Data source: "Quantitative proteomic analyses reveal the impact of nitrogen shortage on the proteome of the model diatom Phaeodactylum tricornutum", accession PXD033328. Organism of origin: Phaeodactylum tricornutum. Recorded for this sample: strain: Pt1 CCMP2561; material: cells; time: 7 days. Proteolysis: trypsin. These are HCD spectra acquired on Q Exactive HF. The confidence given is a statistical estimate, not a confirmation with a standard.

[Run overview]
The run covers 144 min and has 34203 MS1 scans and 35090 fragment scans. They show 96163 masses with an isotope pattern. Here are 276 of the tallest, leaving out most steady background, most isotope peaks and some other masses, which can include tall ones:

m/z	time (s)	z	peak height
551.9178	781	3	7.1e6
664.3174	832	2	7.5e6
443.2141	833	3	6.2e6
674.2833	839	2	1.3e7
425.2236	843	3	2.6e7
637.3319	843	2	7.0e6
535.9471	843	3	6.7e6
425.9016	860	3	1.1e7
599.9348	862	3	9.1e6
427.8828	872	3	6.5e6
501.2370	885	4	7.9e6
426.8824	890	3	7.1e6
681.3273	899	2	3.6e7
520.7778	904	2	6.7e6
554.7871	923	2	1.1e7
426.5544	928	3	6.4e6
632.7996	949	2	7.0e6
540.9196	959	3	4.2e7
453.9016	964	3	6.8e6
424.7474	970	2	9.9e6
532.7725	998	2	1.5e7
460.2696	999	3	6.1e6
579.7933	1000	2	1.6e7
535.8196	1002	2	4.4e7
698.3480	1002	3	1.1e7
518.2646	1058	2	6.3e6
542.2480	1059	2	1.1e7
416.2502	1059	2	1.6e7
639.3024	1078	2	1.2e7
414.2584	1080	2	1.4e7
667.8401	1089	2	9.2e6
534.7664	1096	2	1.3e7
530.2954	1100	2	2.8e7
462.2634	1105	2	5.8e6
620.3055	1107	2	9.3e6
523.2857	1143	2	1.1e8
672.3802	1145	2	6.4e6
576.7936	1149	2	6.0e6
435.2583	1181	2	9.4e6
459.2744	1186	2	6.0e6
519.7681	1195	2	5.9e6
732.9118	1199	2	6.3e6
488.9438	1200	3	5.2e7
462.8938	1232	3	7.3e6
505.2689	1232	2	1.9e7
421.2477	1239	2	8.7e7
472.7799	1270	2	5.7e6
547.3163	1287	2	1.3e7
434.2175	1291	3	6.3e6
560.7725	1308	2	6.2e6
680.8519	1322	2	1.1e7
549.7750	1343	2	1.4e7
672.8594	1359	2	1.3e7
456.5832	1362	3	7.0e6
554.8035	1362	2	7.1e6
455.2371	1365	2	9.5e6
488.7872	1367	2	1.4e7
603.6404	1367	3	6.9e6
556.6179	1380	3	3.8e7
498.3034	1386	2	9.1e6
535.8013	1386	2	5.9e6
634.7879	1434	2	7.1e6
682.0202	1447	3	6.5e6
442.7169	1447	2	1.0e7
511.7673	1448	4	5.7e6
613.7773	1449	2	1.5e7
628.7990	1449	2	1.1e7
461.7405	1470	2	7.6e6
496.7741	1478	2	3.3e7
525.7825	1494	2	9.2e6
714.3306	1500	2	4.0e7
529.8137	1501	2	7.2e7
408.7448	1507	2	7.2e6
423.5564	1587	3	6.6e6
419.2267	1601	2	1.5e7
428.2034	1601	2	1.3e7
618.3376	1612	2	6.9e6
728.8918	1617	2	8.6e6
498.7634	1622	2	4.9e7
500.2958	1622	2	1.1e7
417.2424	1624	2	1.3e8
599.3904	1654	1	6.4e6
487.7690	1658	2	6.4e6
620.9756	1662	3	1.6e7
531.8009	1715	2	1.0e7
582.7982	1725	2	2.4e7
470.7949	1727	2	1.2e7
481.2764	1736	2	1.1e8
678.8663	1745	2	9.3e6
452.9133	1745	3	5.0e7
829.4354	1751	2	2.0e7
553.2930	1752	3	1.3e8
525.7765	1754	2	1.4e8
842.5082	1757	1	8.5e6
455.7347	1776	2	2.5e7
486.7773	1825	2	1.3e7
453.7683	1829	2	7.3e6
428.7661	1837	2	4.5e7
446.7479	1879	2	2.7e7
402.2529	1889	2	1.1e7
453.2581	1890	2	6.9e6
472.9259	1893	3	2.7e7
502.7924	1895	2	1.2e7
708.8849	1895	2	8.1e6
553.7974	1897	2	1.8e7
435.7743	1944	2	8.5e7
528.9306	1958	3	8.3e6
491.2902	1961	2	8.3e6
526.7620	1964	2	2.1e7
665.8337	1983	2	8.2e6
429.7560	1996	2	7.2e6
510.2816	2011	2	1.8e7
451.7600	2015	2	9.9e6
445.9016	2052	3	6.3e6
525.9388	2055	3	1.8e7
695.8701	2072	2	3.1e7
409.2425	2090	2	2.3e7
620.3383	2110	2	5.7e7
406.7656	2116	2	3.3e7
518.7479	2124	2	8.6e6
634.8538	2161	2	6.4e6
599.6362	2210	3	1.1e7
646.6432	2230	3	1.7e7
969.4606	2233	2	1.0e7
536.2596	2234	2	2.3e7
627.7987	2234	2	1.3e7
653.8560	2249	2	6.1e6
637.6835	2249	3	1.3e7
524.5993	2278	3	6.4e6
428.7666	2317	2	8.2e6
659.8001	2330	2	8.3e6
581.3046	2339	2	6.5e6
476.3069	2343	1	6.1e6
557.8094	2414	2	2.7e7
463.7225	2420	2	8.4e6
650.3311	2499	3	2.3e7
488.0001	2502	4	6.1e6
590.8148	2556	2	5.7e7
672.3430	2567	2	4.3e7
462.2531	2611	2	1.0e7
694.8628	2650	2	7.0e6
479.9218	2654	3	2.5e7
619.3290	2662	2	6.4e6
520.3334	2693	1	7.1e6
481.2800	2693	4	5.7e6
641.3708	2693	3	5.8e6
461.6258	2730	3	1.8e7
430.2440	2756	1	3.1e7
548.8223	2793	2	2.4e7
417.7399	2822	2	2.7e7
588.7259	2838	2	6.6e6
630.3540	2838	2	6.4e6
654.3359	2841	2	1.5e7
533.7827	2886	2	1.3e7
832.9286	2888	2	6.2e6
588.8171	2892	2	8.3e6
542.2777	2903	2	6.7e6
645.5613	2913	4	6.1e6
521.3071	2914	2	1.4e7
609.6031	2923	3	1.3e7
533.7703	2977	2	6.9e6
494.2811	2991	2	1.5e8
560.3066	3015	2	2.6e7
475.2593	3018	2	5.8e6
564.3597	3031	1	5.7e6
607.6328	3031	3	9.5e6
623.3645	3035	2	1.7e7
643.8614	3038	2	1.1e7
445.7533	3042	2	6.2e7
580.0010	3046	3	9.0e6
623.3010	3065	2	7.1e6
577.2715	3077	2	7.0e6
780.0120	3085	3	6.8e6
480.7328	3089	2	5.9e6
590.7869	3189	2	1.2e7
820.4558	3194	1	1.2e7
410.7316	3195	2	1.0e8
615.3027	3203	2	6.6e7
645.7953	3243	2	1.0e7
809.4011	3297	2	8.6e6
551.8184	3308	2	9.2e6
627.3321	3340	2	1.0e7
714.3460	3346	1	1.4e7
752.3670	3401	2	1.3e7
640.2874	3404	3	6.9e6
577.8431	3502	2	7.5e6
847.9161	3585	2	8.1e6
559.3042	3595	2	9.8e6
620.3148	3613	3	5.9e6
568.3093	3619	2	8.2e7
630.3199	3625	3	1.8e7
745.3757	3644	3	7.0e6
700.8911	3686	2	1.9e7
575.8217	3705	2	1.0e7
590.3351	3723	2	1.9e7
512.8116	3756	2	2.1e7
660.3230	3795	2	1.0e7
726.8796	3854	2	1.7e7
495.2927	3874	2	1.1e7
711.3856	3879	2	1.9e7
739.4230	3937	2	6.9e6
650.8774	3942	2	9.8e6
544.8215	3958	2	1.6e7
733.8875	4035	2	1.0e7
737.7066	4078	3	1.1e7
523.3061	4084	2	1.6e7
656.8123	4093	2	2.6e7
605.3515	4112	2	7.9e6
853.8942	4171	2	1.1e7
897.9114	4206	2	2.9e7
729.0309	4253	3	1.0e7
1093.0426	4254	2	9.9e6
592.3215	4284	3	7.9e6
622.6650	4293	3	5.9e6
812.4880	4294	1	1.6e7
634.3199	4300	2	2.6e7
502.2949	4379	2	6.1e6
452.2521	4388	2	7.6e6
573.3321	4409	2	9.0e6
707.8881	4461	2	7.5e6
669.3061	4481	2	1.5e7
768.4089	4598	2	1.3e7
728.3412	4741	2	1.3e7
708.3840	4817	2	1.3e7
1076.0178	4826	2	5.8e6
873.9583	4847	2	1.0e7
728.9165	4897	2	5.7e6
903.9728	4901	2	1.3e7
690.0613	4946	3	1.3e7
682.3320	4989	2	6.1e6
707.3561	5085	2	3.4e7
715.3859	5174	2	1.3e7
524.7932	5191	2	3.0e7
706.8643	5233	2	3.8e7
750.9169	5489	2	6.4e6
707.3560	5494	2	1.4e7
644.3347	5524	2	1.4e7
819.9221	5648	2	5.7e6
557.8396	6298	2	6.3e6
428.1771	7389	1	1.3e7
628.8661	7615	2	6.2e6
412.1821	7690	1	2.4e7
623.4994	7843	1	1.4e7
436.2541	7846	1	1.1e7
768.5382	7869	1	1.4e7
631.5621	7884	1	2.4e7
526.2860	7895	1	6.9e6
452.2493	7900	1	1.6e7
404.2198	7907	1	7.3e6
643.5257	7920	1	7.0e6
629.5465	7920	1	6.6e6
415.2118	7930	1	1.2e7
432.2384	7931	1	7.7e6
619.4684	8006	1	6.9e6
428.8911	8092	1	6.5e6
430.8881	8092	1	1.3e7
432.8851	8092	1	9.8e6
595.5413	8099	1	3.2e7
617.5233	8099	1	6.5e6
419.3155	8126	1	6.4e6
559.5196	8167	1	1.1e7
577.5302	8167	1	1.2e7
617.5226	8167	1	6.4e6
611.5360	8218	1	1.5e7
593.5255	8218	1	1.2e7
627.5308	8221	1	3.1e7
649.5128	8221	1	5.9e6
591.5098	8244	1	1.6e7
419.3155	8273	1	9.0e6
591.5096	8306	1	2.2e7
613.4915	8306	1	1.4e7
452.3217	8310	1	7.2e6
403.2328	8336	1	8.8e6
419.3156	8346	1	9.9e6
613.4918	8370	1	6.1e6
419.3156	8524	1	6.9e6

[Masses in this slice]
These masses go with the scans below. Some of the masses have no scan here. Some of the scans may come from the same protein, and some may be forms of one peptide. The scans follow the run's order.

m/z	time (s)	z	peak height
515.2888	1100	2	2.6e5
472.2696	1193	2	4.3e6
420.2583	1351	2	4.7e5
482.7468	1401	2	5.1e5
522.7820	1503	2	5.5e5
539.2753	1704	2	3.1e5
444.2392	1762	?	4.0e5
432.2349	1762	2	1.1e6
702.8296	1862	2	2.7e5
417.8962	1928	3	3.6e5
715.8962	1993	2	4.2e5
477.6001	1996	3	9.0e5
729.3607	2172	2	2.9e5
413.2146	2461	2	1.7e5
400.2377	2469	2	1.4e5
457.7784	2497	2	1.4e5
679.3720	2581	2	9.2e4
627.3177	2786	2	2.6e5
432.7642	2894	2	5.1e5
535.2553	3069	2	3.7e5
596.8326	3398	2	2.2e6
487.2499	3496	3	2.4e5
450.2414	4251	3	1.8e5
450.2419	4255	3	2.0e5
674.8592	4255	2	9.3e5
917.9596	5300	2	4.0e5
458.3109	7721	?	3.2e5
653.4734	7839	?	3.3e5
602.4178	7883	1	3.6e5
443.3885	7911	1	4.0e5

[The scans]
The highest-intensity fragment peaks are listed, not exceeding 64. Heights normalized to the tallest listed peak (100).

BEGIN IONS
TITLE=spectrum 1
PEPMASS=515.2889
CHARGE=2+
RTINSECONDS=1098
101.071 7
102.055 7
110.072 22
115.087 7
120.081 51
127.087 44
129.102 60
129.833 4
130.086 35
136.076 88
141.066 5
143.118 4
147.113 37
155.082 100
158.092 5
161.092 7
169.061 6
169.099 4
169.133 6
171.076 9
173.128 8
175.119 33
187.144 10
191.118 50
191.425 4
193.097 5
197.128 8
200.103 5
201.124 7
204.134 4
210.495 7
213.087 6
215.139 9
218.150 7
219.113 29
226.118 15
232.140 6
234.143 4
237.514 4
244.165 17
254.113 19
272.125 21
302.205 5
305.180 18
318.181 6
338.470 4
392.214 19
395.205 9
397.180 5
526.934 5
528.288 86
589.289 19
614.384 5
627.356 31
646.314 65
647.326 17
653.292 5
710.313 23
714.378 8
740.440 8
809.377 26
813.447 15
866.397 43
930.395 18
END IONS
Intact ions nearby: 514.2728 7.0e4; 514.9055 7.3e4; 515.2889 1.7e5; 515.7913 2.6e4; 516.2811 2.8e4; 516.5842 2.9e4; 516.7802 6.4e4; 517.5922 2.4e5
Putative peptide: TSTIVPQAGR
Assignment confidence: high, 90%
Peak identities: 175.119 is y_1, 232.140 is y_2, 528.288 is y_5, 627.356 is y_6, 740.440 is y_7, 158.092 is y_1-NH3, 171.076 is b_2-H2O, 272.125 is b_3-H2O, 161.092 is a_2, 101.071 is imm Q

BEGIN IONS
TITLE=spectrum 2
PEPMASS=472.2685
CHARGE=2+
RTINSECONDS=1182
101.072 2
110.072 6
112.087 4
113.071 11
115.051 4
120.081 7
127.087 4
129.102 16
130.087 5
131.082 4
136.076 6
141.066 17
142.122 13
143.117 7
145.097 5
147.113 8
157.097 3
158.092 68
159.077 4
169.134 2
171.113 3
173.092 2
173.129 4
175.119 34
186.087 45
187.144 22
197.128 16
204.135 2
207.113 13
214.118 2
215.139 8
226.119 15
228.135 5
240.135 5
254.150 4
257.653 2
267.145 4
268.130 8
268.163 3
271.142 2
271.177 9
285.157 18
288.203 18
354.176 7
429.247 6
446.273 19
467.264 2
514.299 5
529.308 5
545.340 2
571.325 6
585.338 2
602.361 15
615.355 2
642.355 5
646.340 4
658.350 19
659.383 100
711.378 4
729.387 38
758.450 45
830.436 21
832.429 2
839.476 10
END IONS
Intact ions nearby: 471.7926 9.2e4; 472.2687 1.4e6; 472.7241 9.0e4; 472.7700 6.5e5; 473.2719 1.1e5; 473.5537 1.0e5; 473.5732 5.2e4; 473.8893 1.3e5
Putative peptide: NAVGGVGTIR
Assignment confidence: very high, 99%
Peak identities: 175.119 is y_1, 288.203 is y_2, 446.273 is y_4, 545.340 is y_5, 602.361 is y_6, 659.383 is y_7, 758.450 is y_8, 186.087 is b_2, 285.157 is b_3, 271.177 is y_2-NH3, 429.247 is y_4-NH3, 585.338 is y_6-NH3, 642.355 is y_7-NH3, 267.145 is b_3-H2O, 268.130 is b_3-NH3, 158.092 is a_2, 115.051 is internal GG, 129.102 is internal VG-CO, 131.082 is internal GT-CO, 141.066 is internal GT-H2O, 143.117 is internal AV-CO, 157.097 is internal VG, 159.077 is internal GT, 171.113 is internal AV, 187.144 is internal TI-CO, 197.128 is internal TI-H2O, 214.118 is internal VGG, 215.139 is internal TI, 228.135 is internal AVG, 271.142 is internal GGVG, 112.087 is imm R-NH3

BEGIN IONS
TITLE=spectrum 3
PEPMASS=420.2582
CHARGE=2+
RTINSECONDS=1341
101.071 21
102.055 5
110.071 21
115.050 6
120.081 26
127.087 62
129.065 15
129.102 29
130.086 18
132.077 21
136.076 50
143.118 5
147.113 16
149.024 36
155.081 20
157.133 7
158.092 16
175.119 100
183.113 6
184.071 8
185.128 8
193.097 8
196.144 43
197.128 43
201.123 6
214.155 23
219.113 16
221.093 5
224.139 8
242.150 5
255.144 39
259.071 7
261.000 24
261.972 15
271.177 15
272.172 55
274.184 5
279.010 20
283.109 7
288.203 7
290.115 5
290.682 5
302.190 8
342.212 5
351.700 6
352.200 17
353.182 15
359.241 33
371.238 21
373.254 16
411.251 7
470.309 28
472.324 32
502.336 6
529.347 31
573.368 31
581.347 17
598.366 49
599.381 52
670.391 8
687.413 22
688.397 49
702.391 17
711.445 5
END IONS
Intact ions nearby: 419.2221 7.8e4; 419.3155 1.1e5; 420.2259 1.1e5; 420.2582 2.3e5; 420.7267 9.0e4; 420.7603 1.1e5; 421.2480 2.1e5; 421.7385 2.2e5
Putative peptide: VPNGAILR
Assignment confidence: moderate, 75%
Peak identities: 175.119 is y_1, 288.203 is y_2, 472.324 is y_4, 529.347 is y_5, 197.128 is b_2, 158.092 is y_1-NH3, 271.177 is y_2-NH3, 411.251 is precursor-H2O^2+

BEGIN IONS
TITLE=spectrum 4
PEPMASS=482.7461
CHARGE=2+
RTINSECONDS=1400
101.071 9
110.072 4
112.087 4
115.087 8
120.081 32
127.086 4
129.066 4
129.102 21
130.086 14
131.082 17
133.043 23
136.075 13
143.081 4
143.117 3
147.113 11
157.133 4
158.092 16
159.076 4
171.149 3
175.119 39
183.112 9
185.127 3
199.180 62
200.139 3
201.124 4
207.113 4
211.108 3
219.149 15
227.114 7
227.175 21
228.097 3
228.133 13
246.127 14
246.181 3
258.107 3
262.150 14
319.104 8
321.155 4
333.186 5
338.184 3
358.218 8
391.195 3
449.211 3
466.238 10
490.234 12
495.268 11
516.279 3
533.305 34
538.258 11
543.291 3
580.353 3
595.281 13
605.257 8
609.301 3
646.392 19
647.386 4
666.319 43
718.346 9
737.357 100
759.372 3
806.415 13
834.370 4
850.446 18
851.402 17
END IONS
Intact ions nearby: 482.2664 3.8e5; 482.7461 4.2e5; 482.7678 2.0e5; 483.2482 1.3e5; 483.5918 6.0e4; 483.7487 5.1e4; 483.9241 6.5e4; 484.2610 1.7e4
Putative peptide: INAGAFESR
Assignment confidence: very high, 99%
Peak identities: 175.119 is y_1, 262.150 is y_2, 391.195 is y_3, 538.258 is y_4, 609.301 is y_5, 666.319 is y_6, 737.357 is y_7, 851.402 is y_8, 228.133 is b_2, 158.092 is y_1-NH3, 834.370 is y_8-NH3, 211.108 is b_2-NH3, 338.184 is b_4-H2O, 200.139 is a_2, 112.087 is imm R-NH3, 120.081 is imm F

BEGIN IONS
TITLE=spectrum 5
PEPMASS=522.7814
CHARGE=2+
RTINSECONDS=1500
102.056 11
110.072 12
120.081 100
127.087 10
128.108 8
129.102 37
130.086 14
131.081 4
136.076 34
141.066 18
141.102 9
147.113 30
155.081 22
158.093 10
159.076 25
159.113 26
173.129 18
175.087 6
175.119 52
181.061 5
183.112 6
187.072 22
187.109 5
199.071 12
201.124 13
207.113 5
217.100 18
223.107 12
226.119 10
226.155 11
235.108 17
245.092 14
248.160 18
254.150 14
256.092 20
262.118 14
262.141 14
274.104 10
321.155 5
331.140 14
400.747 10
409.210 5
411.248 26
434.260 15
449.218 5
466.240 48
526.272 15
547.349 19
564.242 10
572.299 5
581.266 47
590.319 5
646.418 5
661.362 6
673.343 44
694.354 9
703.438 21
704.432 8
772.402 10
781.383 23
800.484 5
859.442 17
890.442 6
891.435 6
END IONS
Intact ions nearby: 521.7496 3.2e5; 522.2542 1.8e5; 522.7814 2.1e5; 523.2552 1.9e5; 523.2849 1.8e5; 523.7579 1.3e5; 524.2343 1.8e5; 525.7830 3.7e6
Putative peptide: EDPGVISVTK
Assignment confidence: high, 90%
Peak identities: 147.113 is y_1, 248.160 is y_2, 434.260 is y_4, 547.349 is y_5, 646.418 is y_6, 703.438 is y_7, 800.484 is y_8, 400.747 is y_8^2+, 129.102 is y_1-H2O, 130.086 is y_1-NH3, 102.056 is a_1
Further peaks fit a co-eluting peptide: GESVFDVHR (2+), giving 175.119 is y_1, 187.072 is b_2, 274.104 is b_3, 411.248 is y_3, 526.272 is y_4, 673.343 is y_5, 859.442 is y_7

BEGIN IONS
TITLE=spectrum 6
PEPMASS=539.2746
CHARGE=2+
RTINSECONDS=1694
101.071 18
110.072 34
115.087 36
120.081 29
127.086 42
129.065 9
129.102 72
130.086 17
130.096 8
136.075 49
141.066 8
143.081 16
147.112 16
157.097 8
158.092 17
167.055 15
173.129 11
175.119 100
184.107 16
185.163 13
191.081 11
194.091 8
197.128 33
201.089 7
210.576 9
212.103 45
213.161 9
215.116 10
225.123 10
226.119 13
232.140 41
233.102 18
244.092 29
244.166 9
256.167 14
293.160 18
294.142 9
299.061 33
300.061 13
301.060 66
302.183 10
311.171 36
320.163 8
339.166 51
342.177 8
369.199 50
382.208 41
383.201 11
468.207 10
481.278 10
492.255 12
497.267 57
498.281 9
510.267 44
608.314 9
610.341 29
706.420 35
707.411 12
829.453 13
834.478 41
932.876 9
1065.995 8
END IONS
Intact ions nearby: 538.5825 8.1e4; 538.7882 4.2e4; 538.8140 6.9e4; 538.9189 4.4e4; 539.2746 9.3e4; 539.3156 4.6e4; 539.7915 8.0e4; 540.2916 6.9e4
Putative peptide: [Gln->pyro-Glu]-QLNELQHGR
Assignment confidence: very high, 99%
Peak identities: 175.119 is y_1, 232.140 is y_2, 369.199 is y_3, 610.341 is y_5, 225.123 is b_2, 339.166 is b_3, 468.207 is b_4, 158.092 is y_1-NH3, 215.116 is y_2-NH3, 197.128 is a_2, 311.171 is a_3, 101.071 is imm Q, 110.072 is imm H

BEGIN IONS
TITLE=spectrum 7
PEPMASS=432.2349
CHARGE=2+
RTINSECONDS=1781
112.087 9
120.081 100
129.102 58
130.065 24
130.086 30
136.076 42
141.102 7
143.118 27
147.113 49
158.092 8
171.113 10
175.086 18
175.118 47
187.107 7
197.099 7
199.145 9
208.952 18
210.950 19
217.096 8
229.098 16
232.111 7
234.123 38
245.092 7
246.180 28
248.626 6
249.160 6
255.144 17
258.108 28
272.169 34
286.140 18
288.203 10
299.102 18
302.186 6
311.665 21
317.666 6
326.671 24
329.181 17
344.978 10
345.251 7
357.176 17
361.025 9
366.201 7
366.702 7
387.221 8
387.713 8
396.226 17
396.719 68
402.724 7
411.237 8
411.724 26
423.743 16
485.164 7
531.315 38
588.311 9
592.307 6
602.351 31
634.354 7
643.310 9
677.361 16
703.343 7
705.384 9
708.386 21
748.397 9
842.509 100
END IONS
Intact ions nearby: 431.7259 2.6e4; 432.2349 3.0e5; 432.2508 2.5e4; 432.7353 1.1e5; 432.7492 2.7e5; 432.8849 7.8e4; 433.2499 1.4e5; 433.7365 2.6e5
Putative peptide: NFAADVVK
Assignment confidence: very high, 98%
Peak identities: 147.113 is y_1, 246.180 is y_2, 345.251 is y_3, 531.315 is y_5, 602.351 is y_6, 129.102 is y_1-H2O, 130.086 is y_1-NH3, 366.201 is y_7-H2O^2+, 366.702 is y_7-NH3^2+, 245.092 is b_2-NH3, 234.123 is a_2, 258.108 is internal AAD, 286.140 is internal ADV, 357.176 is internal AADV, 120.081 is imm F

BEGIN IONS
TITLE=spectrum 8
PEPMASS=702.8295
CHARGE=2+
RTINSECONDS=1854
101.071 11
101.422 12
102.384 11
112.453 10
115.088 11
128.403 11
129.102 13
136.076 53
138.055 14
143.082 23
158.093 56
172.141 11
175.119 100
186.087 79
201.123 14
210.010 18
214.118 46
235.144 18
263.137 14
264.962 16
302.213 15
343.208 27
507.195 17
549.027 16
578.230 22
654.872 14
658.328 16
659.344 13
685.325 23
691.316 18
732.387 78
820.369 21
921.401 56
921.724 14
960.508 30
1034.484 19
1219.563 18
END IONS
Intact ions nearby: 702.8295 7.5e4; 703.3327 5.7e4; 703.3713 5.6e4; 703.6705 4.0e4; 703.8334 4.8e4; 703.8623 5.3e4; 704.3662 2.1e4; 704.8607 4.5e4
Putative peptide: NAGQITELAGC[Carbamidomethyl]DR
Assignment confidence: very high, 99%
Peak identities: 175.119 is y_1, 507.195 is y_4, 578.230 is y_5, 691.316 is y_6, 820.369 is y_7, 921.401 is y_8, 1034.484 is y_9, 1219.563 is y_11, 186.087 is b_2, 158.093 is a_2, 101.071 is imm Q

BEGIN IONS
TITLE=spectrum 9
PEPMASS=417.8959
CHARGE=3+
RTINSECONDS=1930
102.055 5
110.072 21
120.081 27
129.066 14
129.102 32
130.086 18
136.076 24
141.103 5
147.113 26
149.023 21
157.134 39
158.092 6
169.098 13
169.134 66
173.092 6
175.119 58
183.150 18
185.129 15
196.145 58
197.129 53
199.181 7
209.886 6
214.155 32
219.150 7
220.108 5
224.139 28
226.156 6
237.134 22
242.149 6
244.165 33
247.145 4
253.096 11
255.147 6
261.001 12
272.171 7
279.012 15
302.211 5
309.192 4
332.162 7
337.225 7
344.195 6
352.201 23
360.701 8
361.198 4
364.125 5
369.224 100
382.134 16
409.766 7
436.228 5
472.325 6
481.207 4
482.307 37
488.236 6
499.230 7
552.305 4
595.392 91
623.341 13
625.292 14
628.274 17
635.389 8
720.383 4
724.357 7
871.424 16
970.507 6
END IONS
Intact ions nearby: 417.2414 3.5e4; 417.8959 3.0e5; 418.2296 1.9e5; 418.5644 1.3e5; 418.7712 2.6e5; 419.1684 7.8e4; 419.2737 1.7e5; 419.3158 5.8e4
Putative peptide: LAPVFVHDEPK
Assignment confidence: very high, 99%
Peak identities: 147.113 is y_1, 244.165 is y_2, 488.236 is y_4, 625.292 is y_5, 724.357 is y_6, 871.424 is y_7, 970.507 is y_8, 185.129 is b_2, 129.102 is y_1-H2O, 130.086 is y_1-NH3, 226.156 is y_2-H2O, 157.134 is a_2, 102.055 is imm E, 110.072 is imm H, 120.081 is imm F

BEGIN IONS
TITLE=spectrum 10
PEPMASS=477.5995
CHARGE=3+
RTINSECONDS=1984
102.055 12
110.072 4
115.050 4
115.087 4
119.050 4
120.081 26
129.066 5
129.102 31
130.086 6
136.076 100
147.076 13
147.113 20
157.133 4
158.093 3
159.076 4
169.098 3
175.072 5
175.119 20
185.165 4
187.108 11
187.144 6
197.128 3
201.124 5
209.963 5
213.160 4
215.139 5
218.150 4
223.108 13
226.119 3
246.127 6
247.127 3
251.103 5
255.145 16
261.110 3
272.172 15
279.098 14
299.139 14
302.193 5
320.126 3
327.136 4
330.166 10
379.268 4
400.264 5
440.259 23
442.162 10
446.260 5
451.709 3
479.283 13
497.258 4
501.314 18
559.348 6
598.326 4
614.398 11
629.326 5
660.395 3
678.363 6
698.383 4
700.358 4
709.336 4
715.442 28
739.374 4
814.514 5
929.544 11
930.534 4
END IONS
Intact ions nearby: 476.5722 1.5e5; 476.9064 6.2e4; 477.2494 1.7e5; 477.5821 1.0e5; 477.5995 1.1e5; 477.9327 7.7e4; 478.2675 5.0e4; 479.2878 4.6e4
Putative peptide: KLDASNAATLDIAK
Assignment confidence: high, 90%
Peak identities: 147.113 is y_1, 218.150 is y_2, 446.260 is y_4, 559.348 is y_5, 660.395 is y_6, 629.326 is b_6, 700.358 is b_7, 129.102 is y_1-H2O, 130.086 is y_1-NH3, 201.124 is y_2-NH3, 598.326 is b_12-H2O^2+
Further peaks fit a co-eluting peptide: SSYYDVTITKPR (3+), giving 175.072 is b_2, 175.119 is y_1, 272.172 is y_2, 400.264 is y_3, 501.314 is y_4, 614.398 is y_5, 715.442 is y_6, 814.514 is y_7, 929.544 is y_8

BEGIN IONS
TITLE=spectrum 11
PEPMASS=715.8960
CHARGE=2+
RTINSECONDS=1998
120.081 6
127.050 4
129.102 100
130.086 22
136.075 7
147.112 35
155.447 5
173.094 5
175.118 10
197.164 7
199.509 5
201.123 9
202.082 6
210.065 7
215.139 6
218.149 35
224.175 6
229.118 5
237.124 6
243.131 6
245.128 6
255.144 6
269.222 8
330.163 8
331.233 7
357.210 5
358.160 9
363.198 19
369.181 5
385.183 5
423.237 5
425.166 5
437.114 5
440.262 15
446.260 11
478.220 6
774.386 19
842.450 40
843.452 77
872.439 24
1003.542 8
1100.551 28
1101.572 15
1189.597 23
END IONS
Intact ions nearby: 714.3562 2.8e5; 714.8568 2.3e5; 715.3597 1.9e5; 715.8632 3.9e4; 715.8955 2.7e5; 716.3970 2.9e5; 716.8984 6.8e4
Same neutral mass as scan 10, at another charge and at about the same time. Shared peaks include scan 10's y_1, y_2 and y_4.
Putative peptide: KLDASNAATLDIAK
Assignment confidence: very high, 99%
Peak identities: 147.112 is y_1, 218.149 is y_2, 331.233 is y_3, 446.260 is y_4, 1003.542 is y_10, 1189.597 is y_12, 357.210 is b_3, 872.439 is b_9, 1100.551 is b_11, 129.102 is y_1-H2O, 130.086 is y_1-NH3, 201.123 is y_2-NH3, 224.175 is b_2-H2O, 330.163 is internal TLD

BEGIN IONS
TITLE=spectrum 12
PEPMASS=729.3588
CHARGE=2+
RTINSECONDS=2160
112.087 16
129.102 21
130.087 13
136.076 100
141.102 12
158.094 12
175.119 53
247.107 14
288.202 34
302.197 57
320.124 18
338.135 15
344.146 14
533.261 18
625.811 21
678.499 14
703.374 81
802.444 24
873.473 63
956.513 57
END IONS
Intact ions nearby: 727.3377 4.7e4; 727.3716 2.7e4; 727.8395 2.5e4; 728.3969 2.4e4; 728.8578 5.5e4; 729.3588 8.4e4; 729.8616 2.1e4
Putative peptide: SSYVM[Oxidation]AVGIEQTR as its M+1 isotope
Assignment confidence: very high, 99%
Peak identities: 175.119 is y_1, 703.374 is y_6, 802.444 is y_7, 873.473 is y_8, 338.135 is b_3, 158.094 is y_1-NH3, 956.513 is y_9-CH4SO, 320.124 is b_3-H2O, 112.087 is imm R-NH3, 136.076 is imm Y

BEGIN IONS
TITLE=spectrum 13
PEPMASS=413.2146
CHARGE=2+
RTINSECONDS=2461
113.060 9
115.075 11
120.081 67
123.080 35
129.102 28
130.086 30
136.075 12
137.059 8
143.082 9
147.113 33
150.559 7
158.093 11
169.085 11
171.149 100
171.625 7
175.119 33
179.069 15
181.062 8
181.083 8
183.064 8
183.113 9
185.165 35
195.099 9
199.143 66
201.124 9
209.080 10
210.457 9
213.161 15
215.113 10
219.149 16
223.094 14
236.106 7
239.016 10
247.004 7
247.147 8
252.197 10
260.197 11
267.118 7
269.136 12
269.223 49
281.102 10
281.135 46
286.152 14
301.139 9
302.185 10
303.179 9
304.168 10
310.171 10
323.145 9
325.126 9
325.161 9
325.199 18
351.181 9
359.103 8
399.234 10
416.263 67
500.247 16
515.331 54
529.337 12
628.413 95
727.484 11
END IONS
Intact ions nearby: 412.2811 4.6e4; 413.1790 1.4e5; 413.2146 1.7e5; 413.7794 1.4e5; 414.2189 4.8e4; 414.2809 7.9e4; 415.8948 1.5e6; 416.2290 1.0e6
Putative peptide: not identified
Several fragments fit a peptide of similar m/z: VVIVLAGR (2+), giving 175.119 is y_1, 199.143 is b_2, 303.179 is y_3, 416.263 is y_4, 515.331 is y_5, 628.413 is y_6, 727.484 is y_7

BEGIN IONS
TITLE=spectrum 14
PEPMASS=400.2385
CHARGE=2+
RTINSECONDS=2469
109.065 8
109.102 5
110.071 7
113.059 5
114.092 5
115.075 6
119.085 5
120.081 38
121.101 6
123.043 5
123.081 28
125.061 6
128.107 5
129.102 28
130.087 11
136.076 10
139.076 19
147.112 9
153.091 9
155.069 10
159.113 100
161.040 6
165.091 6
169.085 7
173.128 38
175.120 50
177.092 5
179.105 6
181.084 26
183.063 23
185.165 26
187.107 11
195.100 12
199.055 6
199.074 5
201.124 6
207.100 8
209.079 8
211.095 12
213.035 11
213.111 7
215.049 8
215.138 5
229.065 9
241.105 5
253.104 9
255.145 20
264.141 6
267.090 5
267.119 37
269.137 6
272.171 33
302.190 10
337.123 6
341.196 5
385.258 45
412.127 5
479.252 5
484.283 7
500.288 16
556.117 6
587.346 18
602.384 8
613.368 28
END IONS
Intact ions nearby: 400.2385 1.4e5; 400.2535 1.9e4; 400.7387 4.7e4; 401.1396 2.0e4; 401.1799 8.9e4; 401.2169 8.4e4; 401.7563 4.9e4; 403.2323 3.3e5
Putative peptide: SVLDIPR
Assignment confidence: very high, 99%
Peak identities: 175.120 is y_1, 272.171 is y_2, 385.258 is y_3, 500.288 is y_4, 613.368 is y_5, 187.107 is b_2, 255.145 is y_2-NH3, 159.113 is a_2

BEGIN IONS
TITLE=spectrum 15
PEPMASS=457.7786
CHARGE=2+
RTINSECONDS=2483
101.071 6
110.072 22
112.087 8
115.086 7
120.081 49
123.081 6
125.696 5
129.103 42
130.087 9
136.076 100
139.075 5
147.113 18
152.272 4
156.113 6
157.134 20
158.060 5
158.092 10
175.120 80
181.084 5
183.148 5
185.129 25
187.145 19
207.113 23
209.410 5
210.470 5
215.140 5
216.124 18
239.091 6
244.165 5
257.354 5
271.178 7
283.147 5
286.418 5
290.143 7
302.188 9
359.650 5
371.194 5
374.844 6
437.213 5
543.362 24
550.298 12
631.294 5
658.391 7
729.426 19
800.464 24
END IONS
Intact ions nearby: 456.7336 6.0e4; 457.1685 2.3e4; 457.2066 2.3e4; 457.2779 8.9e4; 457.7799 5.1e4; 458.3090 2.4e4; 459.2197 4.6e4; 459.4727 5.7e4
Putative peptide: IAADLAAIR as its M+1 isotope
Assignment confidence: very high, 99%
Peak identities: 175.120 is y_1, 543.362 is y_5, 658.391 is y_6, 729.426 is y_7, 800.464 is y_8, 185.129 is b_2, 371.194 is b_4, 158.092 is y_1-NH3, 271.178 is y_2-NH3, 157.134 is a_2, 112.087 is imm R-NH3

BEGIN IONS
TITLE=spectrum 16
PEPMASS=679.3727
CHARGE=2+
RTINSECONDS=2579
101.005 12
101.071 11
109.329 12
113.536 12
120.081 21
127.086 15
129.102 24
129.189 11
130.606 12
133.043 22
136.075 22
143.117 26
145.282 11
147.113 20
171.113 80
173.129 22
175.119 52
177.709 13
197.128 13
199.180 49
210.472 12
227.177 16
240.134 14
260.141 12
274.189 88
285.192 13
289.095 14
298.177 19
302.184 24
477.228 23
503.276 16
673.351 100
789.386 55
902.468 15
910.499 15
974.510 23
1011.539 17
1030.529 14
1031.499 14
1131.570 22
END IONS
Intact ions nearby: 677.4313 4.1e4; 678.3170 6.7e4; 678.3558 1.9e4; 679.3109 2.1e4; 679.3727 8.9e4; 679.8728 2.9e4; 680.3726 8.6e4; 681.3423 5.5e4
Putative peptide: LLTGALNATGGDVR
Assignment confidence: high, 90%
Peak identities: 175.119 is y_1, 274.189 is y_2, 789.386 is y_8, 902.468 is y_9, 1030.529 is y_11, 1131.570 is y_12, 227.177 is b_2, 199.180 is a_2

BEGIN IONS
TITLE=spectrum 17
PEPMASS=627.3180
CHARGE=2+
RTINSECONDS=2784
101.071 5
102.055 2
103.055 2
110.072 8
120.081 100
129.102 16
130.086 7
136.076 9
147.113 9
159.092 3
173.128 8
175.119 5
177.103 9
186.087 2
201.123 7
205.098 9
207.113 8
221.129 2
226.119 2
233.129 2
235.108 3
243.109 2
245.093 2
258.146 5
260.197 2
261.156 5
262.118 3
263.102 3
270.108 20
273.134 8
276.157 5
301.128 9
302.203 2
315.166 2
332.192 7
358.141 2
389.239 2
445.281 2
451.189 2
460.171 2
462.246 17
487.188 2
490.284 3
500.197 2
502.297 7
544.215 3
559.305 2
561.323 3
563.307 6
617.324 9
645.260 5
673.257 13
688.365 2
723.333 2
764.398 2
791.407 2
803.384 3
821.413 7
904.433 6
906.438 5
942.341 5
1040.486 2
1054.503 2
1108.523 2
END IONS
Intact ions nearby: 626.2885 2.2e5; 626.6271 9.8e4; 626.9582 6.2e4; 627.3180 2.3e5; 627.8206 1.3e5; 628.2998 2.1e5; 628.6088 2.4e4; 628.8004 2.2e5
Putative peptide: LSFDTEATIEK
Assignment confidence: very high, 99%
Peak identities: 147.113 is y_1, 276.157 is y_2, 389.239 is y_3, 490.284 is y_4, 561.323 is y_5, 791.407 is y_7, 906.438 is y_8, 201.123 is b_2, 129.102 is y_1-H2O, 130.086 is y_1-NH3, 258.146 is y_2-H2O, 173.128 is a_2, 102.055 is imm E, 120.081 is imm F
Further peaks fit a co-eluting peptide: HYGEGEPGDLGFDGGQLK (3+), giving 260.197 is y_2, 301.128 is b_2, 502.297 is y_5, 544.215 is b_5, 617.324 is y_6, 673.257 is b_6, 821.413 is y_8

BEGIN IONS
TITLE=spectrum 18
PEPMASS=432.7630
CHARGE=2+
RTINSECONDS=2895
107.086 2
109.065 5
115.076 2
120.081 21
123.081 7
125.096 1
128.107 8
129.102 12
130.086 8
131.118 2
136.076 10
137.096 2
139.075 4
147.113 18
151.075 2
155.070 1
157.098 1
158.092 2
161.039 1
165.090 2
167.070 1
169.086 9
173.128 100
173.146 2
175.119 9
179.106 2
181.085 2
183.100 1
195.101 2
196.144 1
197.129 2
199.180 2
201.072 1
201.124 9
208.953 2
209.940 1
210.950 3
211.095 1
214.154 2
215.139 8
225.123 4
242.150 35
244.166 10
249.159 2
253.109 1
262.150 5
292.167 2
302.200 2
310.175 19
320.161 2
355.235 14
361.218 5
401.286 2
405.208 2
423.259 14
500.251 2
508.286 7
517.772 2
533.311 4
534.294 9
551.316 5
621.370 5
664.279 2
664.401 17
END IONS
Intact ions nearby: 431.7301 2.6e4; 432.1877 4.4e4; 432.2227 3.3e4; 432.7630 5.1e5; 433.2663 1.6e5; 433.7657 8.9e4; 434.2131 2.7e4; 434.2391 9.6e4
Putative peptide: SIIQLYK
Assignment confidence: very high, 99%
Peak identities: 147.113 is y_1, 310.175 is y_2, 423.259 is y_3, 551.316 is y_4, 664.401 is y_5, 201.124 is b_2, 129.102 is y_1-H2O, 130.086 is y_1-NH3, 292.167 is y_2-H2O, 533.311 is y_4-H2O, 534.294 is y_4-NH3, 173.128 is a_2, 214.154 is internal IQ-CO, 242.150 is internal IQ, 355.235 is internal IIQ, 136.076 is imm Y

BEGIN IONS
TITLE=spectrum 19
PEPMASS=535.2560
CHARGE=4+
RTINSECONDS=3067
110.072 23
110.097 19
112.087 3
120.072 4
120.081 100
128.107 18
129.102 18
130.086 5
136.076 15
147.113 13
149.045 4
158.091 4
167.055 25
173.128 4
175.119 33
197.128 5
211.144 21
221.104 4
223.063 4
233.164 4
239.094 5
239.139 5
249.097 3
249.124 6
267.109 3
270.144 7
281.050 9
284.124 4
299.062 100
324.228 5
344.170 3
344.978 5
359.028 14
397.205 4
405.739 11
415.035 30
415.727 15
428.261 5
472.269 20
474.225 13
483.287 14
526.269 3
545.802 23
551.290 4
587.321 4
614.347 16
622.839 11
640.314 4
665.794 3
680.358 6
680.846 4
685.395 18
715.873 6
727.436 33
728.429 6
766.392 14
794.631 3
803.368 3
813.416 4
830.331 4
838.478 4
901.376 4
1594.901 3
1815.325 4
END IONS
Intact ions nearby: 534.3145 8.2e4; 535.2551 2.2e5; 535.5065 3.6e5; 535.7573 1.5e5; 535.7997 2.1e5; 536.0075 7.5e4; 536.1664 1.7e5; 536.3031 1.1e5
Putative peptide: FEEHTADAM[Oxidation]FLSLRPSDR
Assignment confidence: high, 90%
Peak identities: 175.119 is y_1, 474.225 is y_4, 415.727 is y_7^2+, 472.269 is y_8^2+, 545.802 is y_9^2+, 830.331 is b_7, 901.376 is b_8, 158.091 is y_1-NH3, 813.416 is y_7-NH3, 249.124 is a_2, 110.072 is imm H, 112.087 is imm R-NH3, 120.081 is imm F

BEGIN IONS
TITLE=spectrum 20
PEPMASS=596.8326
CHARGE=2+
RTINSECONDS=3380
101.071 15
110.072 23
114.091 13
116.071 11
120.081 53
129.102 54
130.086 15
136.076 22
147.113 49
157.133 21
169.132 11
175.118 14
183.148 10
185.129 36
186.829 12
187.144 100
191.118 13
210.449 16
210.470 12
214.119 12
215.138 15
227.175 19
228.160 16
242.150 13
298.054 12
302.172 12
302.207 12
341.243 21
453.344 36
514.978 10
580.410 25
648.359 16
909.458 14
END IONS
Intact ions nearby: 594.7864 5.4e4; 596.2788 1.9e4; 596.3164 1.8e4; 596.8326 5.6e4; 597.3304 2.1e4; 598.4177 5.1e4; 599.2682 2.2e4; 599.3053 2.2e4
Putative peptide: LAVNFGTEITK
Assignment confidence: high, 90%
Peak identities: 147.113 is y_1, 648.359 is y_6, 909.458 is y_8, 185.129 is b_2, 129.102 is y_1-H2O, 130.086 is y_1-NH3, 157.133 is a_2, 120.081 is imm F

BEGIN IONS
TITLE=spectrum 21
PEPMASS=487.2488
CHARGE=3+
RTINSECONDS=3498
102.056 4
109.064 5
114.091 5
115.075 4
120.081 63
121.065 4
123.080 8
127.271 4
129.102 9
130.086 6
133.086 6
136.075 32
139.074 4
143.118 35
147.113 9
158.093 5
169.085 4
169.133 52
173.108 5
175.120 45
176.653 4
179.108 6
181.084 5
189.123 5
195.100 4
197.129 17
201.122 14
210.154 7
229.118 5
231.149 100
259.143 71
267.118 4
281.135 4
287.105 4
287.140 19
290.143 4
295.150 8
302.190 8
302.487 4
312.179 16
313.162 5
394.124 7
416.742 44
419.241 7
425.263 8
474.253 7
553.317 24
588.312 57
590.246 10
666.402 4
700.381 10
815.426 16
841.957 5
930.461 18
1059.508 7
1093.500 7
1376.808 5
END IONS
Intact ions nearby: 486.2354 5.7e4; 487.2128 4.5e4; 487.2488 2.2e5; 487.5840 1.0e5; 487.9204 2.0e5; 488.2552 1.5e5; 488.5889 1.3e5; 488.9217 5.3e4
Putative peptide: AVPVYDDFGALHR
Assignment confidence: very high, 99%
Peak identities: 175.120 is y_1, 312.179 is y_2, 425.263 is y_3, 553.317 is y_5, 700.381 is y_6, 815.426 is y_7, 930.461 is y_8, 1093.500 is y_9, 158.093 is y_1-NH3, 295.150 is y_2-NH3, 143.118 is a_2, 394.124 is internal YDD, 590.246 is internal PVYDD, 120.081 is imm F, 136.075 is imm Y

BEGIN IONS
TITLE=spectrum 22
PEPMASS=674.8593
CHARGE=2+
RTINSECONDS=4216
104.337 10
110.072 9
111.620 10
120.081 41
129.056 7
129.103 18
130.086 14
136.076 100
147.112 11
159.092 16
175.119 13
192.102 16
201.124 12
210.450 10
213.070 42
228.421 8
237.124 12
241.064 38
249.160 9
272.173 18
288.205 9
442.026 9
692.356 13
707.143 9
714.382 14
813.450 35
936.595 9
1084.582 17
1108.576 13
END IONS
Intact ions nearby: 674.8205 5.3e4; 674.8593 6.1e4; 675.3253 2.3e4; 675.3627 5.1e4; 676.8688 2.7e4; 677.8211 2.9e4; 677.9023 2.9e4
Putative peptide: YTSAIVEALEPR
Assignment confidence: high, 90%
Peak identities: 175.119 is y_1, 272.173 is y_2, 714.382 is y_6, 813.450 is y_7, 237.124 is a_2, 136.076 is imm Y

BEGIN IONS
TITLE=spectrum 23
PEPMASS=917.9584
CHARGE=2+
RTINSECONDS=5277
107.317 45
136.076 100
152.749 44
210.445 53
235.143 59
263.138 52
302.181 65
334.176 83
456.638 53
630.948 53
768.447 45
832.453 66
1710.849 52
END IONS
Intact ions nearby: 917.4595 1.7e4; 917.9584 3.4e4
Putative peptide: VYAVGSYFDPLAM[Oxidation]SAVK as its M+1 isotope
Assignment confidence: low, 60%
Peak identities: 832.453 is y_8, 263.138 is b_2, 334.176 is b_3, 235.143 is a_2, 136.076 is imm Y

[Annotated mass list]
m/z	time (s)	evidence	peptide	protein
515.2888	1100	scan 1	TSTIVPQAGR	SET domain-containing protein (B7FZJ6)
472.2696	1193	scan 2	NAVGGVGTIR	Chalcone isomerase domain-containing protein (B7G763)
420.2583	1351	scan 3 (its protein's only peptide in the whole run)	VPNGAILR (uncertain)	Integrase catalytic domain-containing protein (B7GDW9), if the peptide is right (rests on one peptide)
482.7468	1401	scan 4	INAGAFESR	SET domain-containing protein (B7FZJ6)
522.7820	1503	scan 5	EDPGVISVTK	Transaldolase (B5Y3S6)
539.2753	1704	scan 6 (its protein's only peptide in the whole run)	[Gln->pyro-Glu]-QLNELQHGR	Protein fucoxanthin chlorophyll a/c protein (A0A8J9S671) (rests on one peptide)
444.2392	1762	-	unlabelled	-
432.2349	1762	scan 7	NFAADVVK	Transaldolase (B5Y3S6)
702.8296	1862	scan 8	NAGQITELAGC[Carbamidomethyl]DR	Transaldolase (B5Y3S6)
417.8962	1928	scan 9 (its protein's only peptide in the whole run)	LAPVFVHDEPK	Hypoxanthine phosphoribosyltransferase (B7FYM2) (rests on one peptide)
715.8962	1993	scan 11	KLDASNAATLDIAK	Transaldolase (B5Y3S6)
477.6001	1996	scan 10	KLDASNAATLDIAK	Transaldolase (B5Y3S6)
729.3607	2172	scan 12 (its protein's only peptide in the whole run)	SSYVM[Oxidation]AVGIEQTR as its M+1 isotope	G protein beta subunit (B7G4U5) (rests on one peptide)
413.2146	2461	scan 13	unlabelled	-
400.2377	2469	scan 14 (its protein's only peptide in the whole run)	SVLDIPR	Ribokinase (A0A8J9SY54) (rests on one peptide)
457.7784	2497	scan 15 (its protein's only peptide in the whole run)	IAADLAAIR as its M+1 isotope	Uncharacterized protein (B7FPX0) (rests on one peptide)
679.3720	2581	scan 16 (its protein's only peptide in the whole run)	LLTGALNATGGDVR	ABC transporter domain-containing protein (B7G8Y2) (rests on one peptide)
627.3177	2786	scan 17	LSFDTEATIEK	Transaldolase (B5Y3S6)
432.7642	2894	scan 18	SIIQLYK	Transaldolase (B5Y3S6)
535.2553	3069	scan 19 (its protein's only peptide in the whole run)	FEEHTADAM[Oxidation]FLSLRPSDR	G protein beta subunit (B7G4U5) (rests on one peptide)
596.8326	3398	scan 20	LAVNFGTEITK	Transaldolase (B5Y3S6)
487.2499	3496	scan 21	AVPVYDDFGALHR	SET domain-containing protein (B7FZJ6)
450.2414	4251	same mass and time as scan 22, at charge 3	YTSAIVEALEPR	Chalcone isomerase domain-containing protein (B7G763)
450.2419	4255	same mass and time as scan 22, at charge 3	YTSAIVEALEPR	Chalcone isomerase domain-containing protein (B7G763)
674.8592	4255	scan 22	YTSAIVEALEPR	Chalcone isomerase domain-containing protein (B7G763)
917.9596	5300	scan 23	VYAVGSYFDPLAM[Oxidation]SAVK as its M+1 isotope (uncertain)	Chalcone isomerase domain-containing protein (B7G763), if the peptide is right
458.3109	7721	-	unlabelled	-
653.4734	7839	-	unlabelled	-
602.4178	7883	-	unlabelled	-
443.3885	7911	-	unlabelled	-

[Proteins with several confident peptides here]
- Scans 1, 4 and 21: 3 peptides of SET domain-containing protein (PHATRDRAFT_45722, B7FZJ6). These scans cover residues 241-253, 350-358 and 407-416 of its 725 residues.
- Scans 2 and 22: 2 peptides of Chalcone isomerase domain-containing protein (PHATRDRAFT_48449, B7G763). These scans cover residues 160-171 and 211-220 of its 253 residues. Scan 23 may belong here too.
- Scans 5, 7, 8, 10, 11, 17, 18 and 20: 7 peptides of Transaldolase (PHATR_28222, B5Y3S6). These scans cover residues 74-84, 98-108, 111-117, 196-205, 226-238, 259-272 and 300-307 of its 316 residues.
- Scans 12 and 19: 2 peptides of G protein beta subunit (PHATRDRAFT_21897, B7G4U5). These scans cover residues 100-112 and 180-197 of its 351 residues.